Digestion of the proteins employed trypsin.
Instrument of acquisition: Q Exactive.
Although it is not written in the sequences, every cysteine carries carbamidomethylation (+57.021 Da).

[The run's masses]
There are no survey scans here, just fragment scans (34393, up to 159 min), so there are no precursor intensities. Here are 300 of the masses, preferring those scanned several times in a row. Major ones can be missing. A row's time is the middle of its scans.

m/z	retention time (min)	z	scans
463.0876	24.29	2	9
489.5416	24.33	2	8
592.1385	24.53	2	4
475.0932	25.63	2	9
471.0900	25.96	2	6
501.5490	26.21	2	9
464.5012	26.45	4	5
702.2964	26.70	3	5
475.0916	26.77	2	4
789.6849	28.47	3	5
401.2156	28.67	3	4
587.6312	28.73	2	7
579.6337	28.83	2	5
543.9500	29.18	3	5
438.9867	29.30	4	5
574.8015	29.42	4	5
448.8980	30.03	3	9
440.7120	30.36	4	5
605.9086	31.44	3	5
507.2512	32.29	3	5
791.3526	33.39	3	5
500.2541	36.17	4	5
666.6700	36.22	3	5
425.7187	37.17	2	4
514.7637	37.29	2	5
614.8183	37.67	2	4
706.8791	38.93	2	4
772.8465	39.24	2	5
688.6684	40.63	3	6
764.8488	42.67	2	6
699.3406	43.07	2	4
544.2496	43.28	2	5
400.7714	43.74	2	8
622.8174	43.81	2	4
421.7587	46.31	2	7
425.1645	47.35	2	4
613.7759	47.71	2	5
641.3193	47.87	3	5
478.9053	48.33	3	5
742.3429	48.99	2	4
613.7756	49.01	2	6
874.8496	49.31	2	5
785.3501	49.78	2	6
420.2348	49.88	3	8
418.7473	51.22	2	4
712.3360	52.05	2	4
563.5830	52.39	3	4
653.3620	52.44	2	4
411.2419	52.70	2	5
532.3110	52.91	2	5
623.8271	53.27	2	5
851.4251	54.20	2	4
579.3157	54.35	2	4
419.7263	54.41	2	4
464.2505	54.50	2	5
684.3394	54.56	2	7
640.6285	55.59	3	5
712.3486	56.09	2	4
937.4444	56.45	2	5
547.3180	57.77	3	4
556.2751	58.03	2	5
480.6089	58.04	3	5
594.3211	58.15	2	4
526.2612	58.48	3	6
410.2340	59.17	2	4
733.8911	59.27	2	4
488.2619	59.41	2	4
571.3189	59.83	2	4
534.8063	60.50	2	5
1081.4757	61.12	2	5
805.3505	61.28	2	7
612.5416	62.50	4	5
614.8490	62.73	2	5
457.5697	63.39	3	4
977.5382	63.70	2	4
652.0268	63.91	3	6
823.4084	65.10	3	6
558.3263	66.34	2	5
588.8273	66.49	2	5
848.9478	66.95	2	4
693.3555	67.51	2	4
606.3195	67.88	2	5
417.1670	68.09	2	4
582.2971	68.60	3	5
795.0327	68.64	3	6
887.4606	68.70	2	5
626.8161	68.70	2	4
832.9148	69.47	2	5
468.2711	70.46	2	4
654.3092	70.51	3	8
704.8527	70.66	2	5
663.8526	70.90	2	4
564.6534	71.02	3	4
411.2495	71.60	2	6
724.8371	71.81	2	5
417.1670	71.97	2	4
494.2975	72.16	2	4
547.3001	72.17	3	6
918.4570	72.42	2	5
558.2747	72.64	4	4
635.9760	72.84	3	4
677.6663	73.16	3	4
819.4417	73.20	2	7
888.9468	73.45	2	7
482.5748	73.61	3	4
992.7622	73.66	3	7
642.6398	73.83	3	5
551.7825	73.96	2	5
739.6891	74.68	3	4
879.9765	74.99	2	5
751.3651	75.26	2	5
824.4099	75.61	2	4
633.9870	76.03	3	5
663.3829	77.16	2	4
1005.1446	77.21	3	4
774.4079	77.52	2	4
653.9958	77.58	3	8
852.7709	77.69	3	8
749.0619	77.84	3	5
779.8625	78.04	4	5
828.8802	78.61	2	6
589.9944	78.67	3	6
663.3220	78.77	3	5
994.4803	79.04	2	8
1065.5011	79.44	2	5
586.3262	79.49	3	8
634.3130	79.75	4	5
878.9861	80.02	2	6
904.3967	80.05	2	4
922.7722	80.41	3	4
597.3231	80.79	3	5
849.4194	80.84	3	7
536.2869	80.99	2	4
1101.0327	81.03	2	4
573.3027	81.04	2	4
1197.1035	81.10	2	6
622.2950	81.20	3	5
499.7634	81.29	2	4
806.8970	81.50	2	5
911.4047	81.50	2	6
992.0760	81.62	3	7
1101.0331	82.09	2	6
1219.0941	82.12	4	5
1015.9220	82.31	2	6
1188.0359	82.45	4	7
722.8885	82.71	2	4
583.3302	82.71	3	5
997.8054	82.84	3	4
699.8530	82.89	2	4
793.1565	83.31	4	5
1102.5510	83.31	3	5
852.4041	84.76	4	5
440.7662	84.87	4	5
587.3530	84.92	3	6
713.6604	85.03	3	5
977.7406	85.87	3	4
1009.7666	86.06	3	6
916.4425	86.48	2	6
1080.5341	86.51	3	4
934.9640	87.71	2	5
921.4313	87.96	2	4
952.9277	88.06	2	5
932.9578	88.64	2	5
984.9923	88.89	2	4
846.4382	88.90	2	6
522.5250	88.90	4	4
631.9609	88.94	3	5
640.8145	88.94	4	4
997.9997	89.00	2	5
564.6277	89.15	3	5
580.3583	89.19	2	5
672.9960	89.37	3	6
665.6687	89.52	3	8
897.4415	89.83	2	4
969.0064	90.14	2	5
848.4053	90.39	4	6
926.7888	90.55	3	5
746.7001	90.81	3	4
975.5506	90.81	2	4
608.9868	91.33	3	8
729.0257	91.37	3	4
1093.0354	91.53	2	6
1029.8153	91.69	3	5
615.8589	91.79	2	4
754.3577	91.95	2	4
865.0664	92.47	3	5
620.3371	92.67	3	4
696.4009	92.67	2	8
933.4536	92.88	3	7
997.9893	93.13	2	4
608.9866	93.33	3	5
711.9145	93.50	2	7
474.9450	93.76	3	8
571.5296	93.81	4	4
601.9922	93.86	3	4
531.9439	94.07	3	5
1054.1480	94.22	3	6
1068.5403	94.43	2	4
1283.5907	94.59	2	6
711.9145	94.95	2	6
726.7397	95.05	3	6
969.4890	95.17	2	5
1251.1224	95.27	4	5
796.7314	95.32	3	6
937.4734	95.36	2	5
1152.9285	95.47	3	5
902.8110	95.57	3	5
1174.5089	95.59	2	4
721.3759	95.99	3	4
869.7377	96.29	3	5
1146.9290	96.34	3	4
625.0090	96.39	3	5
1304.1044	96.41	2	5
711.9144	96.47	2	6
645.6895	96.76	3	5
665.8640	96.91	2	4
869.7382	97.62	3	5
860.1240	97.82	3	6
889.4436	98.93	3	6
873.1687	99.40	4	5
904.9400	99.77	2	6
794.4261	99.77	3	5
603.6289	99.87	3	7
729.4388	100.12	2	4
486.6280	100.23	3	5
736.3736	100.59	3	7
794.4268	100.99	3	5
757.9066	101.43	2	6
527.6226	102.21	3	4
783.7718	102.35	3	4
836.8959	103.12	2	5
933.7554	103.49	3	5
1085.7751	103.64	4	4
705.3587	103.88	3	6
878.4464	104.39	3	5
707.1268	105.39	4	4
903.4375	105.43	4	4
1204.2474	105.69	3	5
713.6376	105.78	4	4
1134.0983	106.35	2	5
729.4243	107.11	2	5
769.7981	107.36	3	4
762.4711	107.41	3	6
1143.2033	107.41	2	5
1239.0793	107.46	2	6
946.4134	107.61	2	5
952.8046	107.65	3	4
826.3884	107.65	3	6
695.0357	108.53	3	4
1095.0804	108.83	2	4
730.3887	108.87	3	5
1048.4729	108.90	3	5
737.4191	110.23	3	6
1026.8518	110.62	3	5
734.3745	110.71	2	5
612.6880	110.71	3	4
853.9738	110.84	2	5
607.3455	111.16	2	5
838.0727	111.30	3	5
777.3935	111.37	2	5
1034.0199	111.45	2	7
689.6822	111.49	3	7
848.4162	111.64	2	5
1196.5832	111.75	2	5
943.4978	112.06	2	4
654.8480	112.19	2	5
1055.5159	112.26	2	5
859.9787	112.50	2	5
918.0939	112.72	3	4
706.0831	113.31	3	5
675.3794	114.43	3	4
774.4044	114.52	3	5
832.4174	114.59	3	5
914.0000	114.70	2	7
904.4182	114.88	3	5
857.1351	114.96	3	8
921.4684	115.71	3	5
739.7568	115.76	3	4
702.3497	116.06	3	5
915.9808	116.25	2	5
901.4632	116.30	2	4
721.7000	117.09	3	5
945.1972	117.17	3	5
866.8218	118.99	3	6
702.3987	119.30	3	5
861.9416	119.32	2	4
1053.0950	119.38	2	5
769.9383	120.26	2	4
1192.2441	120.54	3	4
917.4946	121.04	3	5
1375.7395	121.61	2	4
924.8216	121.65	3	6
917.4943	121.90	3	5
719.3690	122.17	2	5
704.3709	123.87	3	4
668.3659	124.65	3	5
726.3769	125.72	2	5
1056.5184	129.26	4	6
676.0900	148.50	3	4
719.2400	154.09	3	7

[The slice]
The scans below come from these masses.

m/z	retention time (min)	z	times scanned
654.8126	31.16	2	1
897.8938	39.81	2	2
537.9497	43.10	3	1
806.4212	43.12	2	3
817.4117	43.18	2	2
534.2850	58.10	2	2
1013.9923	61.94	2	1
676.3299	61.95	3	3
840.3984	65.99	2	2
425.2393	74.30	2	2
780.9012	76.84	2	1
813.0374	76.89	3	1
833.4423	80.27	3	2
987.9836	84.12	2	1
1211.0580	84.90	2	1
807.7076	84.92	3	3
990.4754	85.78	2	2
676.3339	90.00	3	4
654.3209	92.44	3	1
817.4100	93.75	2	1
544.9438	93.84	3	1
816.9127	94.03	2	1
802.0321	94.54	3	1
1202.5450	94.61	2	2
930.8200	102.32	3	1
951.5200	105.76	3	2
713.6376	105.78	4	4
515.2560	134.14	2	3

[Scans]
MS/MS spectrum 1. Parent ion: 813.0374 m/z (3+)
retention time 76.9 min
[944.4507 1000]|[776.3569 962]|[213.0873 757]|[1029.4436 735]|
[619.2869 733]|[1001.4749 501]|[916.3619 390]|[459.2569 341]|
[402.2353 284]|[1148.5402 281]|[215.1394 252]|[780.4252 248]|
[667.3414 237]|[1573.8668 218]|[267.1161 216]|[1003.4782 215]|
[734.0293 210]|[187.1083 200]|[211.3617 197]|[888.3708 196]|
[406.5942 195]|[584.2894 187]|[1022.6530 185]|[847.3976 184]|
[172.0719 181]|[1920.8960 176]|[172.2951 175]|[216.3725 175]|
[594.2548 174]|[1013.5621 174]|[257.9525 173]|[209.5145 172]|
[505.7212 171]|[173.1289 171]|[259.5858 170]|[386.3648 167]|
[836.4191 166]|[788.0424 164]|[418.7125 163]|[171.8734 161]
Fragment matches: 402.2353 y4; 459.2569 y5; 619.2869 y6; 847.3976 y8; 888.3708 a8; 916.3619 b8; 944.4507 y9; 1001.4749 y10; 1029.4436 b9; 1148.5402 y11
Proposed sequence: QMHGDSPYLIM[+15.9949]FGPDICGPGTK
Match probability: 0.90

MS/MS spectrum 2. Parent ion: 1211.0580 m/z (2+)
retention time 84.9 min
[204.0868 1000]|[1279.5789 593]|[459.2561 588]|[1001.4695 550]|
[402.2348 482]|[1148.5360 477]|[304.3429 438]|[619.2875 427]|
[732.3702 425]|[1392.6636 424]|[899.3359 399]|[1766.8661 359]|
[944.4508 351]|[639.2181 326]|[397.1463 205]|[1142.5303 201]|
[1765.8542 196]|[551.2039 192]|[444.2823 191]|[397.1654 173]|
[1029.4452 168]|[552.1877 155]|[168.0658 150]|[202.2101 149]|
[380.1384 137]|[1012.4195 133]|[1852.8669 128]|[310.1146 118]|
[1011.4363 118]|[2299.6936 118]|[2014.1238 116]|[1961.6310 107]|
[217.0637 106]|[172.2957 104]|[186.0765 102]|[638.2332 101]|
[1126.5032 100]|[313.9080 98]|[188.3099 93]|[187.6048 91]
Against scan 1, the neutral mass is about 15.99 Da lighter. Recurring here: scan 1's b9, y4, y5, y6, y9, y10 and y11.
Fragment matches: 310.1146 int HGD; 380.1384 b3-NH3; 397.1463 int HGDS; 397.1654 b3; 402.2348 y4; 459.2561 y5; 551.2039 b5-H2O; 552.1877 b5-NH3; 619.2875 y6; 638.2332 b6-H2O; 639.2181 b6-NH3; 732.3702 y7; 899.3359 b8-NH3; 944.4508 y9; 1001.4695 y10; 1011.4363 b9-H2O; 1012.4195 b9-NH3; 1029.4452 b9; 1142.5303 b10; 1148.5360 y11; 1279.5789 y12; 1392.6636 y13; 1765.8542 y16; 1766.8661 y16 iso1
Proposed sequence: QMHGDSPYLIMFGPDICGPGTK
Match probability: 0.99

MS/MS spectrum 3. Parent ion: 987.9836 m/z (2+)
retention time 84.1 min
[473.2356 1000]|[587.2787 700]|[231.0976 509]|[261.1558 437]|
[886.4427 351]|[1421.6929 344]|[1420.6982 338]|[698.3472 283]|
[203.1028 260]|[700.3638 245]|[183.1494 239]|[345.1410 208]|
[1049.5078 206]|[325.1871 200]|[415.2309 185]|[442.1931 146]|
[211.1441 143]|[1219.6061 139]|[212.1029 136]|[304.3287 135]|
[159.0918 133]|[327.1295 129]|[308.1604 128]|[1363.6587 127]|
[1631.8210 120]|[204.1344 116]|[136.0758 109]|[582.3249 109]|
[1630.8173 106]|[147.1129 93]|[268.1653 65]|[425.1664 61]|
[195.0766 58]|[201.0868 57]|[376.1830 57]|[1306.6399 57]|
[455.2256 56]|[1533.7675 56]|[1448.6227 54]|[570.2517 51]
Fragment matches: 136.0758 immonium Y; 147.1129 y1; 159.0918 immonium W; 183.1494 int PL-CO; 203.1028 a2; 204.1344 y2; 211.1441 int PL; 212.1029 int NP; 231.0976 b2; 261.1558 y3; 268.1653 int PLG; 325.1871 int NPL; 327.1295 b3-H2O; 345.1410 b3; 376.1830 y4; 425.1664 b4-NH3; 442.1931 b4; 455.2256 y5-H2O; 473.2356 y5; 570.2517 y6-NH3; 587.2787 y6; 700.3638 y7; 886.4427 y8; 1049.5078 y9; 1219.6061 y11; 1306.6399 y12; 1363.6587 y13; 1420.6982 y14; 1421.6929 y14 iso1; 1533.7675 y15; 1630.8173 y16; 1631.8210 y16 iso1
Proposed sequence: TENPLGGSGLYWINPDGGK
Match probability: 0.99

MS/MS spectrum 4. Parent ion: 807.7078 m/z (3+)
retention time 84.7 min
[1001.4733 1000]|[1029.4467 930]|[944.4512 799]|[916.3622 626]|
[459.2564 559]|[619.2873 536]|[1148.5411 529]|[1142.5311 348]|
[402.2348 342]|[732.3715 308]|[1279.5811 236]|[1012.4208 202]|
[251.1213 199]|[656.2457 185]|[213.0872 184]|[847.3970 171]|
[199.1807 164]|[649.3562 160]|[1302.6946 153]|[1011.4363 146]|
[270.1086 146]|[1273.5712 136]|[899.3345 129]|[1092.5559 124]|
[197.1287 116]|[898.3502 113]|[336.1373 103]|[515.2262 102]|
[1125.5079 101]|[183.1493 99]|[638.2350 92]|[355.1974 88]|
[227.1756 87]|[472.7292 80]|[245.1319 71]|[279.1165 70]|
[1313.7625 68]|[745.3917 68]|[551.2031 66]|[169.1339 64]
The same neutral mass as scan 2, in a different charge state and at about the same time. Recurring here: scan 2's y4, y5, y6, y7, y9, y10, y11 and y12.
Fragment matches: 199.1807 int LI-CO; 213.0872 int PD; 227.1756 int LI; 245.1319 int IM; 251.1213 int MF-CO; 270.1086 int GPD; 279.1165 int MF; 336.1373 int MFG; 402.2348 y4; 459.2564 y5; 472.7292 y9^2; 515.2262 b9^2; 551.2031 b5-H2O; 619.2873 y6; 638.2350 b6-H2O; 656.2457 b6; 732.3715 y7; 847.3970 y8; 898.3502 b8-H2O; 899.3345 b8-NH3; 916.3622 b8; 944.4512 y9; 1001.4733 y10; 1011.4363 b9-H2O; 1012.4208 b9-NH3; 1029.4467 b9; 1125.5079 b10-NH3; 1142.5311 b10; 1148.5411 y11; 1273.5712 b11; 1279.5811 y12
Proposed sequence: QMHGDSPYLIMFGPDICGPGTK
Match probability: 0.99

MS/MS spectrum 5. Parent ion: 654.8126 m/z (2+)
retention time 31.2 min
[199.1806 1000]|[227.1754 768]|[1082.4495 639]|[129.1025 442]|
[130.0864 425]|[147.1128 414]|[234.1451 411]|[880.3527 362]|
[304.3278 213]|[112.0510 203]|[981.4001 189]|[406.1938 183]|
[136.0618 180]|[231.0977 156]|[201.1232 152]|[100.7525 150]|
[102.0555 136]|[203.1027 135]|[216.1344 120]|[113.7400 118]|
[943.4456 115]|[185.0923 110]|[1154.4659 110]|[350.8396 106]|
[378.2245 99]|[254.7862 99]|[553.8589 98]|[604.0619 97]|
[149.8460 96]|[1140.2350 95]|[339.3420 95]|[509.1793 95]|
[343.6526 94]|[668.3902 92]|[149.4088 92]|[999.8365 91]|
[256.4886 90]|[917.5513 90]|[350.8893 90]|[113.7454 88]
Fragment matches: 102.0555 immonium E; 129.1025 y1-H2O; 130.0864 y1-NH3; 147.1128 y1; 185.0923 int TT-H2O; 199.1806 a2; 203.1027 int TT; 227.1754 b2; 231.0977 int ET; 406.1938 y4; 880.3527 y8; 981.4001 y9; 1082.4495 y10
Proposed sequence: ILTTDETESGDK
Match probability: 0.90

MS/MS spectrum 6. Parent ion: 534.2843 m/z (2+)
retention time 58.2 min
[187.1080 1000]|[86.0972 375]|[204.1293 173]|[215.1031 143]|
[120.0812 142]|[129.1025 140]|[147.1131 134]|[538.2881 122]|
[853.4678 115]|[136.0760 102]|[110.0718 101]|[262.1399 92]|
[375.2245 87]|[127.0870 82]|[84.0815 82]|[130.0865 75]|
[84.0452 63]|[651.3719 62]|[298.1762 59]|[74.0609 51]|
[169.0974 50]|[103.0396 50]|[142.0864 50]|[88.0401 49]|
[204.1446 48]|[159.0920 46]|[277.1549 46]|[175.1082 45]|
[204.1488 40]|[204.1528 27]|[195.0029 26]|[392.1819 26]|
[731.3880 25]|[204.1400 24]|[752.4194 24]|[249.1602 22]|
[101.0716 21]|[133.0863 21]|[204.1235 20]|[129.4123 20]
Fragment matches: 74.0609 immonium T; 84.0815 immonium K-NH3; 86.0972 immonium L/I; 88.0401 a1; 129.1025 y1-H2O; 130.0865 y1-NH3; 136.0760 immonium Y; 147.1131 y1; 187.1080 a2; 215.1031 b2; 249.1602 int IY-CO; 262.1399 y2; 277.1549 int IY; 375.2245 y3; 392.1819 int YLD; 538.2881 y4; 651.3719 y5; 752.4194 y6; 853.4678 y7
Proposed sequence: DVTTIYLDK
Match probability: 0.99

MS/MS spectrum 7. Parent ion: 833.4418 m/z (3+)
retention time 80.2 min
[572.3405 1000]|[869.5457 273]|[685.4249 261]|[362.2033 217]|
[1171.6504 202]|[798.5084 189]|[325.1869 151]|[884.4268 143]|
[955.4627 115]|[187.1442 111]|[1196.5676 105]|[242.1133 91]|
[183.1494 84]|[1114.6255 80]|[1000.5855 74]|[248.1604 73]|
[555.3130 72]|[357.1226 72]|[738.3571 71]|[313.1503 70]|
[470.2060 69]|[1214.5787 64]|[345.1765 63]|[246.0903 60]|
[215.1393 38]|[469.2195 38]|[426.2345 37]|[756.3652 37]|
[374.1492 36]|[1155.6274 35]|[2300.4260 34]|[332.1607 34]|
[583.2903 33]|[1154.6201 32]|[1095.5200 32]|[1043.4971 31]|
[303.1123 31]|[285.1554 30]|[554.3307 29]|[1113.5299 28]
Fragment matches: 187.1442 int TI-CO; 215.1393 int TI; 246.0903 int NM; 248.1604 y2; 285.1554 int IGN; 303.1123 int GNM; 325.1869 int PIN; 332.1607 b3; 345.1765 y3-NH3; 362.2033 y3; 374.1492 int GNMA; 426.2345 int PINT; 469.2195 b4; 554.3307 y5-H2O; 555.3130 y5-NH3; 572.3405 y5; 685.4249 y6; 738.3571 b7-H2O; 756.3652 b7; 798.5084 y7; 869.5457 y8; 884.4268 b8; 955.4627 b9; 1000.5855 y9; 1095.5200 b11-H2O; 1113.5299 b11; 1114.6255 y10; 1154.6201 y11-NH3; 1155.6274 y11-NH3 iso1; 1171.6504 y11; 1196.5676 b12-H2O; 1214.5787 b12
Proposed sequence: PAYHSSLQASATIGNMALLPINTK
Match probability: 0.99

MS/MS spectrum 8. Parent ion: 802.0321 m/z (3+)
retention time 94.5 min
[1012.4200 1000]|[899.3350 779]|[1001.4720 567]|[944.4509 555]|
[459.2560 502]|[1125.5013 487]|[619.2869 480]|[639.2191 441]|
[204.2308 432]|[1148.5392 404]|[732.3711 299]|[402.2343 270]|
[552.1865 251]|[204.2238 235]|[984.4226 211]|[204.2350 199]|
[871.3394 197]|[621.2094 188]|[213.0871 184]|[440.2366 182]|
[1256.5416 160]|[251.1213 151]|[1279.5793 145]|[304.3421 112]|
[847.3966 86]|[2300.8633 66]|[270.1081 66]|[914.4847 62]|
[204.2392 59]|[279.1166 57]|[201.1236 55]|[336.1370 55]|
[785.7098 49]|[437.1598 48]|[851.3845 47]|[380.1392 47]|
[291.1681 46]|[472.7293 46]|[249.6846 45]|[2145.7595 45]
Against scan 2, the neutral mass is about 17.03 Da lighter. Recurring here: scan 2's y4, y5, y6, y7, y9, y10, y11 and y12. Moved by the same mass: scan 2's b3 to 380.1392, b9 to 1012.4200, b10 to 1125.5013.
Fragment matches: 213.0871 int PD; 251.1213 int MF-CO; 270.1081 int GPD; 279.1166 int MF; 336.1370 int MFG; 380.1392 b3; 402.2343 y4; 437.1598 b4; 459.2560 y5; 472.7293 y9^2; 552.1865 b5; 619.2869 y6; 621.2094 b6-H2O; 639.2191 b6; 732.3711 y7; 847.3966 y8; 871.3394 a8; 899.3350 b8; 944.4509 y9; 984.4226 a9; 1001.4720 y10; 1012.4200 b9; 1125.5013 b10; 1148.5392 y11; 1256.5416 b11; 1279.5793 y12
Proposed sequence: [-17.0265]-QMHGDSPYLIMFGPDICGPGTK
Match probability: 0.99

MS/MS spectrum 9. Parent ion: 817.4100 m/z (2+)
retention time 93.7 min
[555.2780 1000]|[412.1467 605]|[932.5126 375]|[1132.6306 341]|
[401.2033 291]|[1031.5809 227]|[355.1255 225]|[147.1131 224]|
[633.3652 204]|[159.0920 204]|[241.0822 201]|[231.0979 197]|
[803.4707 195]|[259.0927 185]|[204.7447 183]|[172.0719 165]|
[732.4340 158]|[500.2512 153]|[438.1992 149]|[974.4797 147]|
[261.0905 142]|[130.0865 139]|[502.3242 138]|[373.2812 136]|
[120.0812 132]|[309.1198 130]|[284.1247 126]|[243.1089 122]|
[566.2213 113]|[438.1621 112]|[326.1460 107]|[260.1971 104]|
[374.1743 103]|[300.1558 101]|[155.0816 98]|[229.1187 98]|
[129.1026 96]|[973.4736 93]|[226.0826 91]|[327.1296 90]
Fragment matches: 129.1026 y1-H2O; 130.0865 y1-NH3; 147.1131 y1; 172.0719 int NG; 229.1187 int VE; 231.0979 a2; 241.0822 b2-H2O; 243.1089 int NGA; 259.0927 b2; 260.1971 y2; 261.0905 int ME; 300.1558 int VEA; 355.1255 b3-H2O; 373.2812 y3; 374.1743 int MEL; 401.2033 int ATVE; 412.1467 b4-H2O; 502.3242 y4; 633.3652 y5; 732.4340 y6; 803.4707 y7; 932.5126 y8; 1031.5809 y9; 1132.6306 y10
Proposed sequence: EENGATVEAVMELIK picked at isotope +1
Match probability: 0.99

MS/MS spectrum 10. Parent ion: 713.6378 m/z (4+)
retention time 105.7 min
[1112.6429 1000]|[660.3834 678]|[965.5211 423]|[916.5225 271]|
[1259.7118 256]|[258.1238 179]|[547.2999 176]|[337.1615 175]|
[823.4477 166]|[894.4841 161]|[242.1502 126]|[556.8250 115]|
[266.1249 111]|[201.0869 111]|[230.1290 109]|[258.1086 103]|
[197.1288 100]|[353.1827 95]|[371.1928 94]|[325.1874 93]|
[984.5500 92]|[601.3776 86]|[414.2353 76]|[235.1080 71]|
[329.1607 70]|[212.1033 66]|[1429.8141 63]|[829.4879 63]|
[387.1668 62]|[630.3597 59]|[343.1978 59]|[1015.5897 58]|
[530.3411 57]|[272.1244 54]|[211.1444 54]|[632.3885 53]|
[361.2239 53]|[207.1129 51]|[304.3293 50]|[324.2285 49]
Fragment matches: 197.1288 int PV; 201.0869 int AE; 207.1129 int YA-CO; 211.1444 int PI; 230.1290 int AW-CO; 235.1080 int YA; 242.1502 int AGL; 258.1086 int EAG; 258.1238 int AW; 266.1249 b3; 272.1244 int AEA; 324.2285 int PIL; 329.1607 int AAW; 337.1615 b4; 371.1928 int EAGL; 387.1668 int WAE; 530.3411 y4; 547.2999 b6; 556.8250 y10^2; 601.3776 y5; 630.3597 y11^2; 632.3885 a7; 660.3834 b7; 823.4477 b8; 829.4879 y7; 894.4841 b9; 916.5225 y8; 965.5211 b10; 1015.5897 y9; 1112.6429 y10; 1259.7118 y11; 1429.8141 y13
Proposed sequence: GHAAPILYAAWAEAGLFPVSDLANLRK
Match probability: 0.99

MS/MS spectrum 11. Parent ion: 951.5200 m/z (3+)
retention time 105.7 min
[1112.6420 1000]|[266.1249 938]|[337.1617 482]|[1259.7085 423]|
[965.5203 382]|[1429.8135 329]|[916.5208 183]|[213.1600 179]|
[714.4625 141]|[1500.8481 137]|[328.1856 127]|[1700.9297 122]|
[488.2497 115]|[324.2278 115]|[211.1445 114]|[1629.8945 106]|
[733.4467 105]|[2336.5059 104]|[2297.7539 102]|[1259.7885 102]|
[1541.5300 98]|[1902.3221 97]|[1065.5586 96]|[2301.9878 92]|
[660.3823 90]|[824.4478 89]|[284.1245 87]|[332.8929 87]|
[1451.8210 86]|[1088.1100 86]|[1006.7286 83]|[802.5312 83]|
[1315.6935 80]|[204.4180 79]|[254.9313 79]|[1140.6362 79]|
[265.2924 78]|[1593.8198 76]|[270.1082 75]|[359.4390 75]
Fragment matches: 211.1445 int PI; 266.1249 b3; 324.2278 int PIL; 337.1617 b4; 660.3823 b7; 714.4625 y6; 916.5208 y8; 965.5203 b10; 1112.6420 y10; 1259.7085 y11; 1429.8135 y13; 1500.8481 y14; 1629.8945 y15; 1700.9297 y16
Proposed sequence: GHAAPILYAAWAEAGLFPVSDLANLRK picked at isotope +1
Match probability: 0.90

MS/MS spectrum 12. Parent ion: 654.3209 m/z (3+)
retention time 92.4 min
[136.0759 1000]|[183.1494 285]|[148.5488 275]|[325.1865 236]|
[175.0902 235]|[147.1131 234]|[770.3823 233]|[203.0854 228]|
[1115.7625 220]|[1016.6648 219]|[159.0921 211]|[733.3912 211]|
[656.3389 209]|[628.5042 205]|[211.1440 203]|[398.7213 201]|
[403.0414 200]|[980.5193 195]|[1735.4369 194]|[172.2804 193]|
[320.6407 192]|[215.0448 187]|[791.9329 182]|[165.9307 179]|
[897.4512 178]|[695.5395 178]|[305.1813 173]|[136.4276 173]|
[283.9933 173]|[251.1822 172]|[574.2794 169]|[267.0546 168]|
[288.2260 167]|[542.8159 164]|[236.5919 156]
Fragment matches: 147.1131 y1; 175.0902 a2; 203.0854 b2; 305.1813 y3; 656.3389 y6; 770.3823 y7; 980.5193 y9
Proposed sequence: AMIQSTDSFPLNFGFTGK
Match probability: 0.90

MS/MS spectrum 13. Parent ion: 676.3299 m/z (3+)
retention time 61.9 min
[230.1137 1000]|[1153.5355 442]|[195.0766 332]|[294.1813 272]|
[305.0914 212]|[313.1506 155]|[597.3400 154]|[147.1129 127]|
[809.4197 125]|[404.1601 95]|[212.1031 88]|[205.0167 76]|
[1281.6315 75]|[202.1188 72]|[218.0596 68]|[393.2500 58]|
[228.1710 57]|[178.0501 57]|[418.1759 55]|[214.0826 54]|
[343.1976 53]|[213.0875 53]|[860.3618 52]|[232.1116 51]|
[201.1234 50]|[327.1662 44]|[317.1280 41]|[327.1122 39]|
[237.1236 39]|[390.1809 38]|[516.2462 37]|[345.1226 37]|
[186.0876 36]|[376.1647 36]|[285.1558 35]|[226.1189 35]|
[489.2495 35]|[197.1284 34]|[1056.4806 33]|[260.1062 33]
Fragment matches: 147.1129 y1; 197.1284 y3^2; 201.1234 int IS; 202.1188 a2; 212.1031 b2-H2O; 213.0875 b2-NH3; 218.0596 int GC; 228.1710 int VK; 230.1137 b2; 232.1116 int CV-CO; 260.1062 int CV; 294.1813 y2; 305.0914 int SGC; 317.1280 int GCV; 327.1122 int PSC-H2O; 343.1976 b3; 345.1226 int PSC; 393.2500 y3; 404.1601 int SGCV; 418.1759 int ISGC; 516.2462 int PDGFV; 597.3400 y5; 809.4197 y7; 1056.4806 y9; 1153.5355 y10; 1281.6315 y11
Proposed sequence: TQISGCVKPSCPDGFVFK
Match probability: 0.99

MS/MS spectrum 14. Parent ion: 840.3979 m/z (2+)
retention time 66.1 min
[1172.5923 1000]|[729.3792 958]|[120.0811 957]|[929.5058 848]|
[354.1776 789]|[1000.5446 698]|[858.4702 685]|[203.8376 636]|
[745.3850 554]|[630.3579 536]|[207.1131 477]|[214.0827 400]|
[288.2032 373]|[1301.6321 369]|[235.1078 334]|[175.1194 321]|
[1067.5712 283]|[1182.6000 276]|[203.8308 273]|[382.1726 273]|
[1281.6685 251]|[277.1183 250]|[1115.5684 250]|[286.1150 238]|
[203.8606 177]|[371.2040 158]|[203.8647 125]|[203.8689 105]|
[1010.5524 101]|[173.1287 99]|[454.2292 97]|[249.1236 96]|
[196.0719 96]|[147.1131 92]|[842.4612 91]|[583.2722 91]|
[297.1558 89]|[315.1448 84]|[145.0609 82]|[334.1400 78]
Fragment matches: 120.0811 immonium F; 145.0609 b2; 175.1194 y1; 207.1131 int SF-CO; 214.0827 b3-H2O; 235.1078 int SF; 249.1236 int FQ[+0.9840]-CO; 277.1183 int FQ[+0.9840]; 288.2032 y2; 334.1400 int FQ[+0.9840]G; 630.3579 y5; 745.3850 y6; 858.4702 y7; 929.5058 y8; 1000.5446 y9; 1115.5684 y10; 1172.5923 y11; 1301.6321 y12
Proposed sequence: GSSFQ[+0.9840]GDAAIDNVEIR
Match probability: 0.90

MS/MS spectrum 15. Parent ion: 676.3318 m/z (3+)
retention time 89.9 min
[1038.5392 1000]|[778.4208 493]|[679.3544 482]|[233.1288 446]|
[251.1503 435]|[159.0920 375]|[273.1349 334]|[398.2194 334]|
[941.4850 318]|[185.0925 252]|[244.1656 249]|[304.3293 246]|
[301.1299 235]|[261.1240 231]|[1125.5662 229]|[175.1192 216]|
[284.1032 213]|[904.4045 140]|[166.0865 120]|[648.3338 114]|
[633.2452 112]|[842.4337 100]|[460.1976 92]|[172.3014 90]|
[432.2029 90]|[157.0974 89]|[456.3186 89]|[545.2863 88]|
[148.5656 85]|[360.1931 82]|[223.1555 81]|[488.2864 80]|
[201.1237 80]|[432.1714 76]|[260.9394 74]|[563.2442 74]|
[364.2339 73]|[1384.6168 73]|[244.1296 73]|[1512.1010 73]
Fragment matches: 157.0974 int GV; 159.0920 immonium W; 175.1192 y1; 185.0925 int SP; 201.1237 int SI; 233.1288 int PY-CO; 244.1296 int GVS; 261.1240 int PY; 273.1349 a2; 284.1032 b2-NH3; 301.1299 b2; 360.1931 int PYV; 432.1714 b3; 633.2452 b5; 679.3544 y5; 778.4208 y6; 941.4850 y7; 1038.5392 y8; 1125.5662 y9
Proposed sequence: NWMNSIGVSPYVNNLYR
Match probability: 0.99

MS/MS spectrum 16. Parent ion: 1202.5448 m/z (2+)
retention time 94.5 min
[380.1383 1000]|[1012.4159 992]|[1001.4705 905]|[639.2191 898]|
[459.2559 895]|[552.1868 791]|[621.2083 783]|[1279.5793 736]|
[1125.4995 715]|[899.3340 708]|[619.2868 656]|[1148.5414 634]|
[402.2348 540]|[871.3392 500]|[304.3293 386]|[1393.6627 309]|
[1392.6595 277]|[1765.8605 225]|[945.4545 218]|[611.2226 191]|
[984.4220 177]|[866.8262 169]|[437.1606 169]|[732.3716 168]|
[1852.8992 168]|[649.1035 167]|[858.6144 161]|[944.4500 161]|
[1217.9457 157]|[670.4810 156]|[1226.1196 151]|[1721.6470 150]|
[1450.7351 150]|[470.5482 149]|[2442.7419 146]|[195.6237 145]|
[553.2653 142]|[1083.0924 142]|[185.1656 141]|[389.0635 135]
The same neutral mass as scan 8, in a different charge state and at about the same time. Recurring here: scan 8's y4, y5, y6, y7, y9, y10, y11 and y12.
Fragment matches: 380.1383 b3; 402.2348 y4; 437.1606 b4; 459.2559 y5; 552.1868 b5; 611.2226 a6; 619.2868 y6; 621.2083 b6-H2O; 639.2191 b6; 732.3716 y7; 871.3392 a8; 899.3340 b8; 944.4500 y9; 984.4220 a9; 1001.4705 y10; 1012.4159 b9; 1125.4995 b10; 1148.5414 y11; 1279.5793 y12; 1392.6595 y13; 1393.6627 y13 iso1; 1765.8605 y16; 1852.8992 y17
Proposed sequence: [-17.0265]-QMHGDSPYLIMFGPDICGPGTK
Match probability: 0.99

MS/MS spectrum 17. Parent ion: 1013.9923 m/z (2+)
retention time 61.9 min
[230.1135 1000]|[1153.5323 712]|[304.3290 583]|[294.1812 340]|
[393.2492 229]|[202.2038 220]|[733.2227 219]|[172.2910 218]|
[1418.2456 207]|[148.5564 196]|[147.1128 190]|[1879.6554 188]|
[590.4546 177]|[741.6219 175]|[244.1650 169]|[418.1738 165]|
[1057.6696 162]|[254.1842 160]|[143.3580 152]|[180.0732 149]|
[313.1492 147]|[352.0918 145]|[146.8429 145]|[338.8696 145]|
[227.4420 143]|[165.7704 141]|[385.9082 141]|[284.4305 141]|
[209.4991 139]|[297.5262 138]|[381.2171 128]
Same neutral mass as scan 13, at another charge and at about the same time. Recurring here: that scan's b2, y1, y2, y3 and y10.
Fragment matches: 147.1128 y1; 230.1135 b2; 294.1812 y2; 393.2492 y3; 418.1738 int ISGC; 1153.5323 y10
Proposed sequence: TQISGCVKPSCPDGFVFK
Match probability: 0.90

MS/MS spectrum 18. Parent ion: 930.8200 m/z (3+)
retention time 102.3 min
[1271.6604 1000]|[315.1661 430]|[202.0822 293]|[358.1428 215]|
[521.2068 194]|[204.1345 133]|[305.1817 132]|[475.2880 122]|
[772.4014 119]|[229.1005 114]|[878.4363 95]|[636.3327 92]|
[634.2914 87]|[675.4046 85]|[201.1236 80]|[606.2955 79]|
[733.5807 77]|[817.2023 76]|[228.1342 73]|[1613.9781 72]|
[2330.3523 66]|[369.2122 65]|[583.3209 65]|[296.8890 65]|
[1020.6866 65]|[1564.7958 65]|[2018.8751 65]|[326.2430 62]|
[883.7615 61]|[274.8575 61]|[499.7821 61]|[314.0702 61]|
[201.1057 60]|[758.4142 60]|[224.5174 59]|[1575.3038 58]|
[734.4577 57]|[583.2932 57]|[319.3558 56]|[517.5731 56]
Fragment matches: 201.1236 y4-NH3^2; 202.0822 b2; 204.1345 y2; 228.1342 int NL; 305.1817 y3; 315.1661 b3; 475.2880 y5; 636.3327 y13^2; 675.4046 y7; 772.4014 b8; 1271.6604 y13
Proposed sequence: SNLVGMGIIP[+15.9949]LEYLPGQNAESLGLTGK picked at isotope +3
Match probability: 0.75
Other candidates: SNLVGM[+15.9949]GIIPLEYLPGQNAESLGLTGK picked at isotope +3, probability 0.15
Same sequence; the site is what is uncertain.

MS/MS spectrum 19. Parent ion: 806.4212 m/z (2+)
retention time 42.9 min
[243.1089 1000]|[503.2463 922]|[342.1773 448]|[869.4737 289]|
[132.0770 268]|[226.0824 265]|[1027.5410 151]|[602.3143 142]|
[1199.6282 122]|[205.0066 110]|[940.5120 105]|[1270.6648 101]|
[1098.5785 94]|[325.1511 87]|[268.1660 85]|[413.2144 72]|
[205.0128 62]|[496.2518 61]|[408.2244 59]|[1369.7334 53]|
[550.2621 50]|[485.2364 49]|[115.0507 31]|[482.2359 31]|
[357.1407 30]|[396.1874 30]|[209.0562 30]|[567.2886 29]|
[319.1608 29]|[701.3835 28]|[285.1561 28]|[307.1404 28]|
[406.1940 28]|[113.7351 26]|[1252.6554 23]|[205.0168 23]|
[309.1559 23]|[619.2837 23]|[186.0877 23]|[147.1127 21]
Fragment matches: 147.1127 y1; 226.0824 b2-NH3; 243.1089 b2; 268.1660 int PAV; 319.1608 y3; 325.1511 b3-NH3; 342.1773 b3; 357.1407 int PSGD; 396.1874 b4-NH3; 406.1940 y4; 413.2144 b4; 485.2364 y5-H2O; 496.2518 b5-H2O; 503.2463 y5; 567.2886 b6-H2O; 602.3143 y6; 701.3835 y7; 869.4737 y9; 940.5120 y10; 1027.5410 y11; 1098.5785 y12; 1199.6282 y13; 1252.6554 y14-H2O; 1270.6648 y14; 1369.7334 y15
Proposed sequence: NQVATASAPAVVPSGDK
Match probability: 0.75

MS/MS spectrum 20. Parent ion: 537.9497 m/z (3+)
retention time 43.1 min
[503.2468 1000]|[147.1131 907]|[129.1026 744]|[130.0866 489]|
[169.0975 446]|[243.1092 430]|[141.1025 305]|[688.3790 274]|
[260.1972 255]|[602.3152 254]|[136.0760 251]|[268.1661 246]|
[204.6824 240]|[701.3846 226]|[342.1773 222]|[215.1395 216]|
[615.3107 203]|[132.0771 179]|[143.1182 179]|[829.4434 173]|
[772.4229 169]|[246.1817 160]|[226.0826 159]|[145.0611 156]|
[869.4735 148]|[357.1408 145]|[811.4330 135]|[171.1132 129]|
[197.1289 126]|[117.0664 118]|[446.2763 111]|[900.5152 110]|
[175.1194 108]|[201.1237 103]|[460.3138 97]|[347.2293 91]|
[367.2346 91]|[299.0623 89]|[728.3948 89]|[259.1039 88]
Fragment matches: 117.0664 int SG-CO; 129.1026 y1-H2O; 130.0866 y1-NH3; 141.1025 int AP-CO; 143.1182 int AV-CO; 145.0611 int SG; 147.1131 y1; 169.0975 int AP; 171.1132 int AV; 197.1289 int VP; 201.1237 int VT; 226.0826 b2-NH3; 243.1092 b2; 268.1661 int PAV; 342.1773 b3; 357.1408 int PSGD; 367.2346 int PAVV; 503.2468 y5; 602.3152 y6; 701.3846 y7; 772.4229 y8; 869.4735 y9
Proposed sequence: NQVTAASAPAVVPSGDK
Match probability: 0.99

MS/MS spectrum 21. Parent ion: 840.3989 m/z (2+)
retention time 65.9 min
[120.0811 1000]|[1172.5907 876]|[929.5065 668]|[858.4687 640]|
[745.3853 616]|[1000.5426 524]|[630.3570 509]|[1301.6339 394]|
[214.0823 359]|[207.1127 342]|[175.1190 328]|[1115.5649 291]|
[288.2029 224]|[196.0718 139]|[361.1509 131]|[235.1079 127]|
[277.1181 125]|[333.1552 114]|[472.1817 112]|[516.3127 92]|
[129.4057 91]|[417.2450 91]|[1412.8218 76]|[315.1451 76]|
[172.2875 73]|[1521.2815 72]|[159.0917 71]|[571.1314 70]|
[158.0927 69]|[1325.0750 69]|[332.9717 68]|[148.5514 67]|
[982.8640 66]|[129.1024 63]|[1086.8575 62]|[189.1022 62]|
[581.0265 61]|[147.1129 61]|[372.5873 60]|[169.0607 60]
Same precursor as scan 14 and at about the same time. Shared peaks include that scan's y5, y6, y7, y8, y9, y10, y11 and y12.
Fragment matches: 120.0811 immonium F; 158.0927 y1-NH3; 175.1190 y1; 207.1127 int SF-CO; 214.0823 b3-H2O; 235.1079 int SF; 277.1181 int FQ[+0.9840]; 288.2029 y2; 361.1509 b4-H2O; 417.2450 y3; 516.3127 y4; 630.3570 y5; 745.3853 y6; 858.4687 y7; 929.5065 y8; 1000.5426 y9; 1115.5649 y10; 1172.5907 y11; 1301.6339 y12
Proposed sequence: GSSFQ[+0.9840]GDAAIDNVEIR
Match probability: 0.90

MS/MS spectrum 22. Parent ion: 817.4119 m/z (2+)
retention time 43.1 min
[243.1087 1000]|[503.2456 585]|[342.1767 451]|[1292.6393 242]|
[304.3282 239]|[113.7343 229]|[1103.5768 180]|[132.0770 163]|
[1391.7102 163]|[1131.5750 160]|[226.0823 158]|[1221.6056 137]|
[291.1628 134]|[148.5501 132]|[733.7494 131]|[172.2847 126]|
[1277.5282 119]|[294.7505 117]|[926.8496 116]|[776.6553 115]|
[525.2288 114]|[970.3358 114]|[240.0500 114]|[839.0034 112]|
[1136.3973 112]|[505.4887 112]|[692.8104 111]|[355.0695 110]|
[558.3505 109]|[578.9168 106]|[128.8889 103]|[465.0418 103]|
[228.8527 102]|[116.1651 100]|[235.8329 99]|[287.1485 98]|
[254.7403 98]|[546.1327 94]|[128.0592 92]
Fragment matches: 226.0823 b2-NH3; 243.1087 b2; 342.1767 b3; 525.2288 y5; 1292.6393 y14; 1391.7102 y15
Proposed sequence: NQVTAASAPAVVPSGDK with a sodium ion in place of a proton (+21.982 Da) (unlocalised)
Match probability: 0.40

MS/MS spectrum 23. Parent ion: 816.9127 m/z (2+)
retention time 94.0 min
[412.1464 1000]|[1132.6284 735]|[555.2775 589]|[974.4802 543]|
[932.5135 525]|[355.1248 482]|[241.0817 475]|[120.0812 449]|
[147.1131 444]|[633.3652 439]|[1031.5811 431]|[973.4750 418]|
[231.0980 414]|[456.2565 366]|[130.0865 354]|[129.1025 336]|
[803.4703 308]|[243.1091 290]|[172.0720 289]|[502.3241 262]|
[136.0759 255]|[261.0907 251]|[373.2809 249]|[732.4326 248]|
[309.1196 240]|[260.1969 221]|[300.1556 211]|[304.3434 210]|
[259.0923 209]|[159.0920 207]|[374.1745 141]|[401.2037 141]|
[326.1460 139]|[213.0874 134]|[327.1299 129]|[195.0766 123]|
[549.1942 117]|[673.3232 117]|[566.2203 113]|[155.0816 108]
Fragment matches: 129.1025 y1-H2O; 130.0865 y1-NH3; 147.1131 y1; 172.0720 int NG; 231.0980 a2; 241.0817 b2-H2O; 243.1091 int NGA; 259.0923 b2; 260.1969 y2; 261.0907 int ME; 300.1556 int VEA; 355.1248 b3-H2O; 373.2809 y3; 374.1745 int MEL; 401.2037 int ATVE; 412.1464 b4-H2O; 502.3241 y4; 633.3652 y5; 732.4326 y6; 803.4703 y7; 932.5135 y8; 1031.5811 y9; 1132.6284 y10
Proposed sequence: EENGATVEAVMELIK
Match probability: 0.99

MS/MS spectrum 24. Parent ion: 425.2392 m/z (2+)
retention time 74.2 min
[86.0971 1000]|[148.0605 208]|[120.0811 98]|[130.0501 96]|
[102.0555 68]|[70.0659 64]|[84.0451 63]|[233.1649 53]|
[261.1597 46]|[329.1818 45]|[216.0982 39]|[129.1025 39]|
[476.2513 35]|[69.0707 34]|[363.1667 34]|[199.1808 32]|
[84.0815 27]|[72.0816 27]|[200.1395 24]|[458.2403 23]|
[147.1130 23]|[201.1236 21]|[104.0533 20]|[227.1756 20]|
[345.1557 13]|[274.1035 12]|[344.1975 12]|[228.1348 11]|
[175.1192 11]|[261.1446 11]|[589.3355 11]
Fragment matches: 84.0451 immonium E-H2O; 86.0971 immonium L/I; 102.0555 immonium E; 120.0811 immonium F; 130.0501 y1-H2O; 148.0605 y1; 199.1808 int II-CO; 200.1395 int NI-CO; 216.0982 int TN; 227.1756 int II; 228.1348 int NI; 233.1649 a2; 261.1446 y2; 261.1597 b2; 329.1818 int TNI; 344.1975 b3-H2O; 345.1557 int FTN-H2O; 363.1667 int FTN; 458.2403 b4-H2O; 476.2513 b4; 589.3355 b5
Proposed sequence: IFTNIIE
Match probability: 0.75

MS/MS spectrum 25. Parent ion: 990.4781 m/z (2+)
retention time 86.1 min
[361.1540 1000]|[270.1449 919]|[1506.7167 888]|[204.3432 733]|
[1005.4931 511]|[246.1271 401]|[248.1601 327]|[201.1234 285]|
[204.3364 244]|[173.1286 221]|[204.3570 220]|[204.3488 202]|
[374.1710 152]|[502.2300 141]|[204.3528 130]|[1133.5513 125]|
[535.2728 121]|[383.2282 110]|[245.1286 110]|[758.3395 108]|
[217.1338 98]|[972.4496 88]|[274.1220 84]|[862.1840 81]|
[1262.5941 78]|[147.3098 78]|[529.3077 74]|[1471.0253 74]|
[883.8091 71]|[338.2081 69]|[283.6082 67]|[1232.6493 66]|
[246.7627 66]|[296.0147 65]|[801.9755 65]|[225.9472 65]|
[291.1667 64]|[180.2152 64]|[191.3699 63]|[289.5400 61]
Fragment matches: 173.1286 a2; 201.1234 b2; 217.1338 int PF-CO; 245.1286 int PF; 246.1271 int LC-CO; 248.1601 y2; 274.1220 int LC; 361.1540 b3; 374.1710 int PFE; 502.2300 int PFEQ; 535.2728 y5; 1005.4931 y9; 1133.5513 y10; 1262.5941 y11; 1506.7167 y13
Proposed sequence: SLCIPFEQPMEITADTK
Match probability: 0.99

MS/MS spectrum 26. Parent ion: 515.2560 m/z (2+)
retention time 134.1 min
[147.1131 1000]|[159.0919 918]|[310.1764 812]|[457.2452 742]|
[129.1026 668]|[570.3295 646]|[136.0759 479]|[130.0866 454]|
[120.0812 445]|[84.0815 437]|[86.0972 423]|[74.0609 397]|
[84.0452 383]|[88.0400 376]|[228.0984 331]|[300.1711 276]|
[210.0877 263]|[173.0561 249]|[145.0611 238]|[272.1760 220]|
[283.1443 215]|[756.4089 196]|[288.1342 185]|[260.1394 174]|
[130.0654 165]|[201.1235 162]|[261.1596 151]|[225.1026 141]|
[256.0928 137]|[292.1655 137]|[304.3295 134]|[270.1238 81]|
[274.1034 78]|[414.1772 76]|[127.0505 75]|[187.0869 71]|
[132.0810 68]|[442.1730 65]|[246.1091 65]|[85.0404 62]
Fragment matches: 74.0609 immonium T; 84.0815 immonium K-NH3; 86.0972 immonium L/I; 88.0400 a1; 120.0812 immonium F; 129.1026 y1-H2O; 130.0866 y1-NH3; 136.0759 immonium Y; 145.0611 a2; 147.1131 y1; 159.0919 immonium W; 173.0561 b2; 246.1091 a3; 256.0928 b3-H2O; 260.1394 int TW-CO; 261.1596 int IF; 270.1238 int TW-H2O; 272.1760 int WI-CO; 274.1034 b3; 288.1342 int TW; 292.1655 y2-H2O; 300.1711 int WI; 310.1764 y2; 442.1730 b4-H2O; 457.2452 y3; 570.3295 y4; 756.4089 y5
Proposed sequence: DGTWIFYK
Match probability: 0.99

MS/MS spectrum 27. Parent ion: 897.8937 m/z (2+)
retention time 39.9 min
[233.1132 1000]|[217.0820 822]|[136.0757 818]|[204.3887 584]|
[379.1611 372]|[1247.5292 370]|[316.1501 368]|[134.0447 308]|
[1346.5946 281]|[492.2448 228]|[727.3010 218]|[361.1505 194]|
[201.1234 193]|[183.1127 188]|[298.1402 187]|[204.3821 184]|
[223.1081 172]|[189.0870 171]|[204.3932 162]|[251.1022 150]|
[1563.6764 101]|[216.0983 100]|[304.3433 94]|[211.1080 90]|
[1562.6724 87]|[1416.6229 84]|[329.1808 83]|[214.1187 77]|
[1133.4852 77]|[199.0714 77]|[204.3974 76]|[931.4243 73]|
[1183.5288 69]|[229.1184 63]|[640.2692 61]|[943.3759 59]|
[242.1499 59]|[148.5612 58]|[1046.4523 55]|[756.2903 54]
Fragment matches: 134.0447 y1; 136.0757 immonium Y; 189.0870 int SE-CO; 199.0714 int SE-H2O; 201.1234 int EV-CO; 211.1080 int EV-H2O; 214.1187 int NV; 216.0983 int SQ; 217.0820 int SE; 223.1081 a2; 229.1184 int EV; 233.1132 y2; 242.1499 int QL; 251.1022 b2; 298.1402 int VSE-H2O; 316.1501 int VSE; 329.1808 int SQL; 361.1505 b3-H2O; 379.1611 b3; 492.2448 b4; 931.4243 b8; 1046.4523 b9; 1133.4852 b10; 1247.5292 b11; 1346.5946 b12; 1416.6229 y13; 1562.6724 b14; 1563.6764 b14 iso1
Proposed sequence: YSQLQSSHDSNVSEVD
Match probability: 0.99

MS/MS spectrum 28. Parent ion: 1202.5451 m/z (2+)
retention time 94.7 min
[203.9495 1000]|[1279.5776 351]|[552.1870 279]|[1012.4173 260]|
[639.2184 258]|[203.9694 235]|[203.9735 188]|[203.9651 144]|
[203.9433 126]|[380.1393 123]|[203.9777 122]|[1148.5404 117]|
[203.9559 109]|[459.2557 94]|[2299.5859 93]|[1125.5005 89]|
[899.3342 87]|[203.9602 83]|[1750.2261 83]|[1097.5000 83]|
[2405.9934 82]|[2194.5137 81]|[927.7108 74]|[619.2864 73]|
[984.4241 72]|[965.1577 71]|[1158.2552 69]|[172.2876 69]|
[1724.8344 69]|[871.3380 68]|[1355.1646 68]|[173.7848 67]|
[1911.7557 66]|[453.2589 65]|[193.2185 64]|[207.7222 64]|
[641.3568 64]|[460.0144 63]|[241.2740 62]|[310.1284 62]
Same precursor as scan 16 and at about the same time. The peaks in common include scan 16's b6, b8, b9, b10, y5, y6, y11 and y12.
Fragment matches: 380.1393 b3; 459.2557 y5; 552.1870 b5; 619.2864 y6; 639.2184 b6; 871.3380 a8; 899.3342 b8; 984.4241 a9; 1012.4173 b9; 1097.5000 a10; 1125.5005 b10; 1148.5404 y11; 1279.5776 y12
Proposed sequence: [-17.0265]-QMHGDSPYLIMFGPDICGPGTK
Match probability: 0.90

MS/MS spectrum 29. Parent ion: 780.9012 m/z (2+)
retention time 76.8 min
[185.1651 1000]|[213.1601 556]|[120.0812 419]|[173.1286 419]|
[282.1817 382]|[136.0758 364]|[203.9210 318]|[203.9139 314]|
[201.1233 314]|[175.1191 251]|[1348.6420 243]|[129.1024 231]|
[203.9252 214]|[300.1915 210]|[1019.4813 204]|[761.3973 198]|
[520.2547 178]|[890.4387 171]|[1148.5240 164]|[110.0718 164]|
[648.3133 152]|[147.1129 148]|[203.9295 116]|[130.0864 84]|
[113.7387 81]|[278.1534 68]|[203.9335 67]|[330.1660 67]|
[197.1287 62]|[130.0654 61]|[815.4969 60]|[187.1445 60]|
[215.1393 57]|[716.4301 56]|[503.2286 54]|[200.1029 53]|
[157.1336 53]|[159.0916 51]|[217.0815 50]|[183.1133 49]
Fragment matches: 129.1024 y1-H2O; 130.0864 y1-NH3; 147.1129 y1; 173.1286 int SL-CO; 183.1133 int SL-H2O; 185.1651 a2; 201.1233 int SL; 213.1601 b2; 278.1534 y2; 282.1817 b3-H2O; 300.1915 b3; 330.1660 int SLE; 503.2286 y4-NH3; 520.2547 y4; 648.3133 y5; 761.3973 y6; 890.4387 y7; 1019.4813 y8; 1148.5240 y9; 1348.6420 y11
Proposed sequence: IVSLEEELQNQMK
Match probability: 0.99

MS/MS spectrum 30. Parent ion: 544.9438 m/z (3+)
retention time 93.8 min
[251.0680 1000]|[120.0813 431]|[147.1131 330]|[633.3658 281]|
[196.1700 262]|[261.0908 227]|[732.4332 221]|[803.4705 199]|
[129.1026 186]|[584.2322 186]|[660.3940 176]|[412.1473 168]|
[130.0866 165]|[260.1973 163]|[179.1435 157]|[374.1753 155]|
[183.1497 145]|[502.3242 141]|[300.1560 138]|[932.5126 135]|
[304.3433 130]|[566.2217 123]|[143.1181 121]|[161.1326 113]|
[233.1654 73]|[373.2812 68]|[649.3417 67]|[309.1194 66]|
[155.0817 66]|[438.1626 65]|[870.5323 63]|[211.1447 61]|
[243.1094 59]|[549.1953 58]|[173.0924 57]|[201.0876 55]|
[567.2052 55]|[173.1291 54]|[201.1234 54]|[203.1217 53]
The same neutral mass as scan 23, in a different charge state and at about the same time. Recurring here: that scan's y1, y2, y3, y4, y5, y6, y7 and y8.
Fragment matches: 129.1026 y1-H2O; 130.0866 y1-NH3; 147.1131 y1; 243.1094 int NGA; 260.1973 y2; 300.1560 int VEA; 373.2812 y3; 374.1753 int MEL; 412.1473 b4-H2O; 502.3242 y4; 584.2322 b6-H2O; 633.3658 y5; 732.4332 y6; 803.4705 y7; 932.5126 y8
Proposed sequence: EENGATVEAVMELIK
Match probability: 0.99

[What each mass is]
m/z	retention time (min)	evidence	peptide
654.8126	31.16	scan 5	ILTTDETESGDK
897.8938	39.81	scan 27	YSQLQSSHDSNVSEVD
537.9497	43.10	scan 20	NQVTAASAPAVVPSGDK
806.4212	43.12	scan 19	NQVATASAPAVVPSGDK (uncertain)
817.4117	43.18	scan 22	NQVTAASAPAVVPSGDK plus a sodium ion in place of a proton (+21.982 Da), site not determined (only a guess)
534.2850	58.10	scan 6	DVTTIYLDK
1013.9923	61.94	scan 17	TQISGCVKPSCPDGFVFK
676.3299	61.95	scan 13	TQISGCVKPSCPDGFVFK
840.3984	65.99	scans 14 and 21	GSSFQ[+0.9840]GDAAIDNVEIR
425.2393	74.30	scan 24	IFTNIIE (uncertain)
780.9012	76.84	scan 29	IVSLEEELQNQMK
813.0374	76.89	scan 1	QMHGDSPYLIM[+15.9949]FGPDICGPGTK
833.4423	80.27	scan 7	PAYHSSLQASATIGNMALLPINTK
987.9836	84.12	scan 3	TENPLGGSGLYWINPDGGK
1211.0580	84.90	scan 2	QMHGDSPYLIMFGPDICGPGTK
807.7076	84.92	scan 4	QMHGDSPYLIMFGPDICGPGTK
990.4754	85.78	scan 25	SLCIPFEQPMEITADTK
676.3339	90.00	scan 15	NWMNSIGVSPYVNNLYR
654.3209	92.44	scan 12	AMIQSTDSFPLNFGFTGK
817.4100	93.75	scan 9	EENGATVEAVMELIK picked at isotope +1
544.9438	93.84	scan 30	EENGATVEAVMELIK
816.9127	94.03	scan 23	EENGATVEAVMELIK
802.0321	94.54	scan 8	[-17.0265]-QMHGDSPYLIMFGPDICGPGTK
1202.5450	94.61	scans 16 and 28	[-17.0265]-QMHGDSPYLIMFGPDICGPGTK
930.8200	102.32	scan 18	SNLVGMGIIP[+15.9949]LEYLPGQNAESLGLTGK picked at isotope +3 (site uncertain)
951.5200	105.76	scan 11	GHAAPILYAAWAEAGLFPVSDLANLRK picked at isotope +1
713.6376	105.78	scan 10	GHAAPILYAAWAEAGLFPVSDLANLRK
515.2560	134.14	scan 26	DGTWIFYK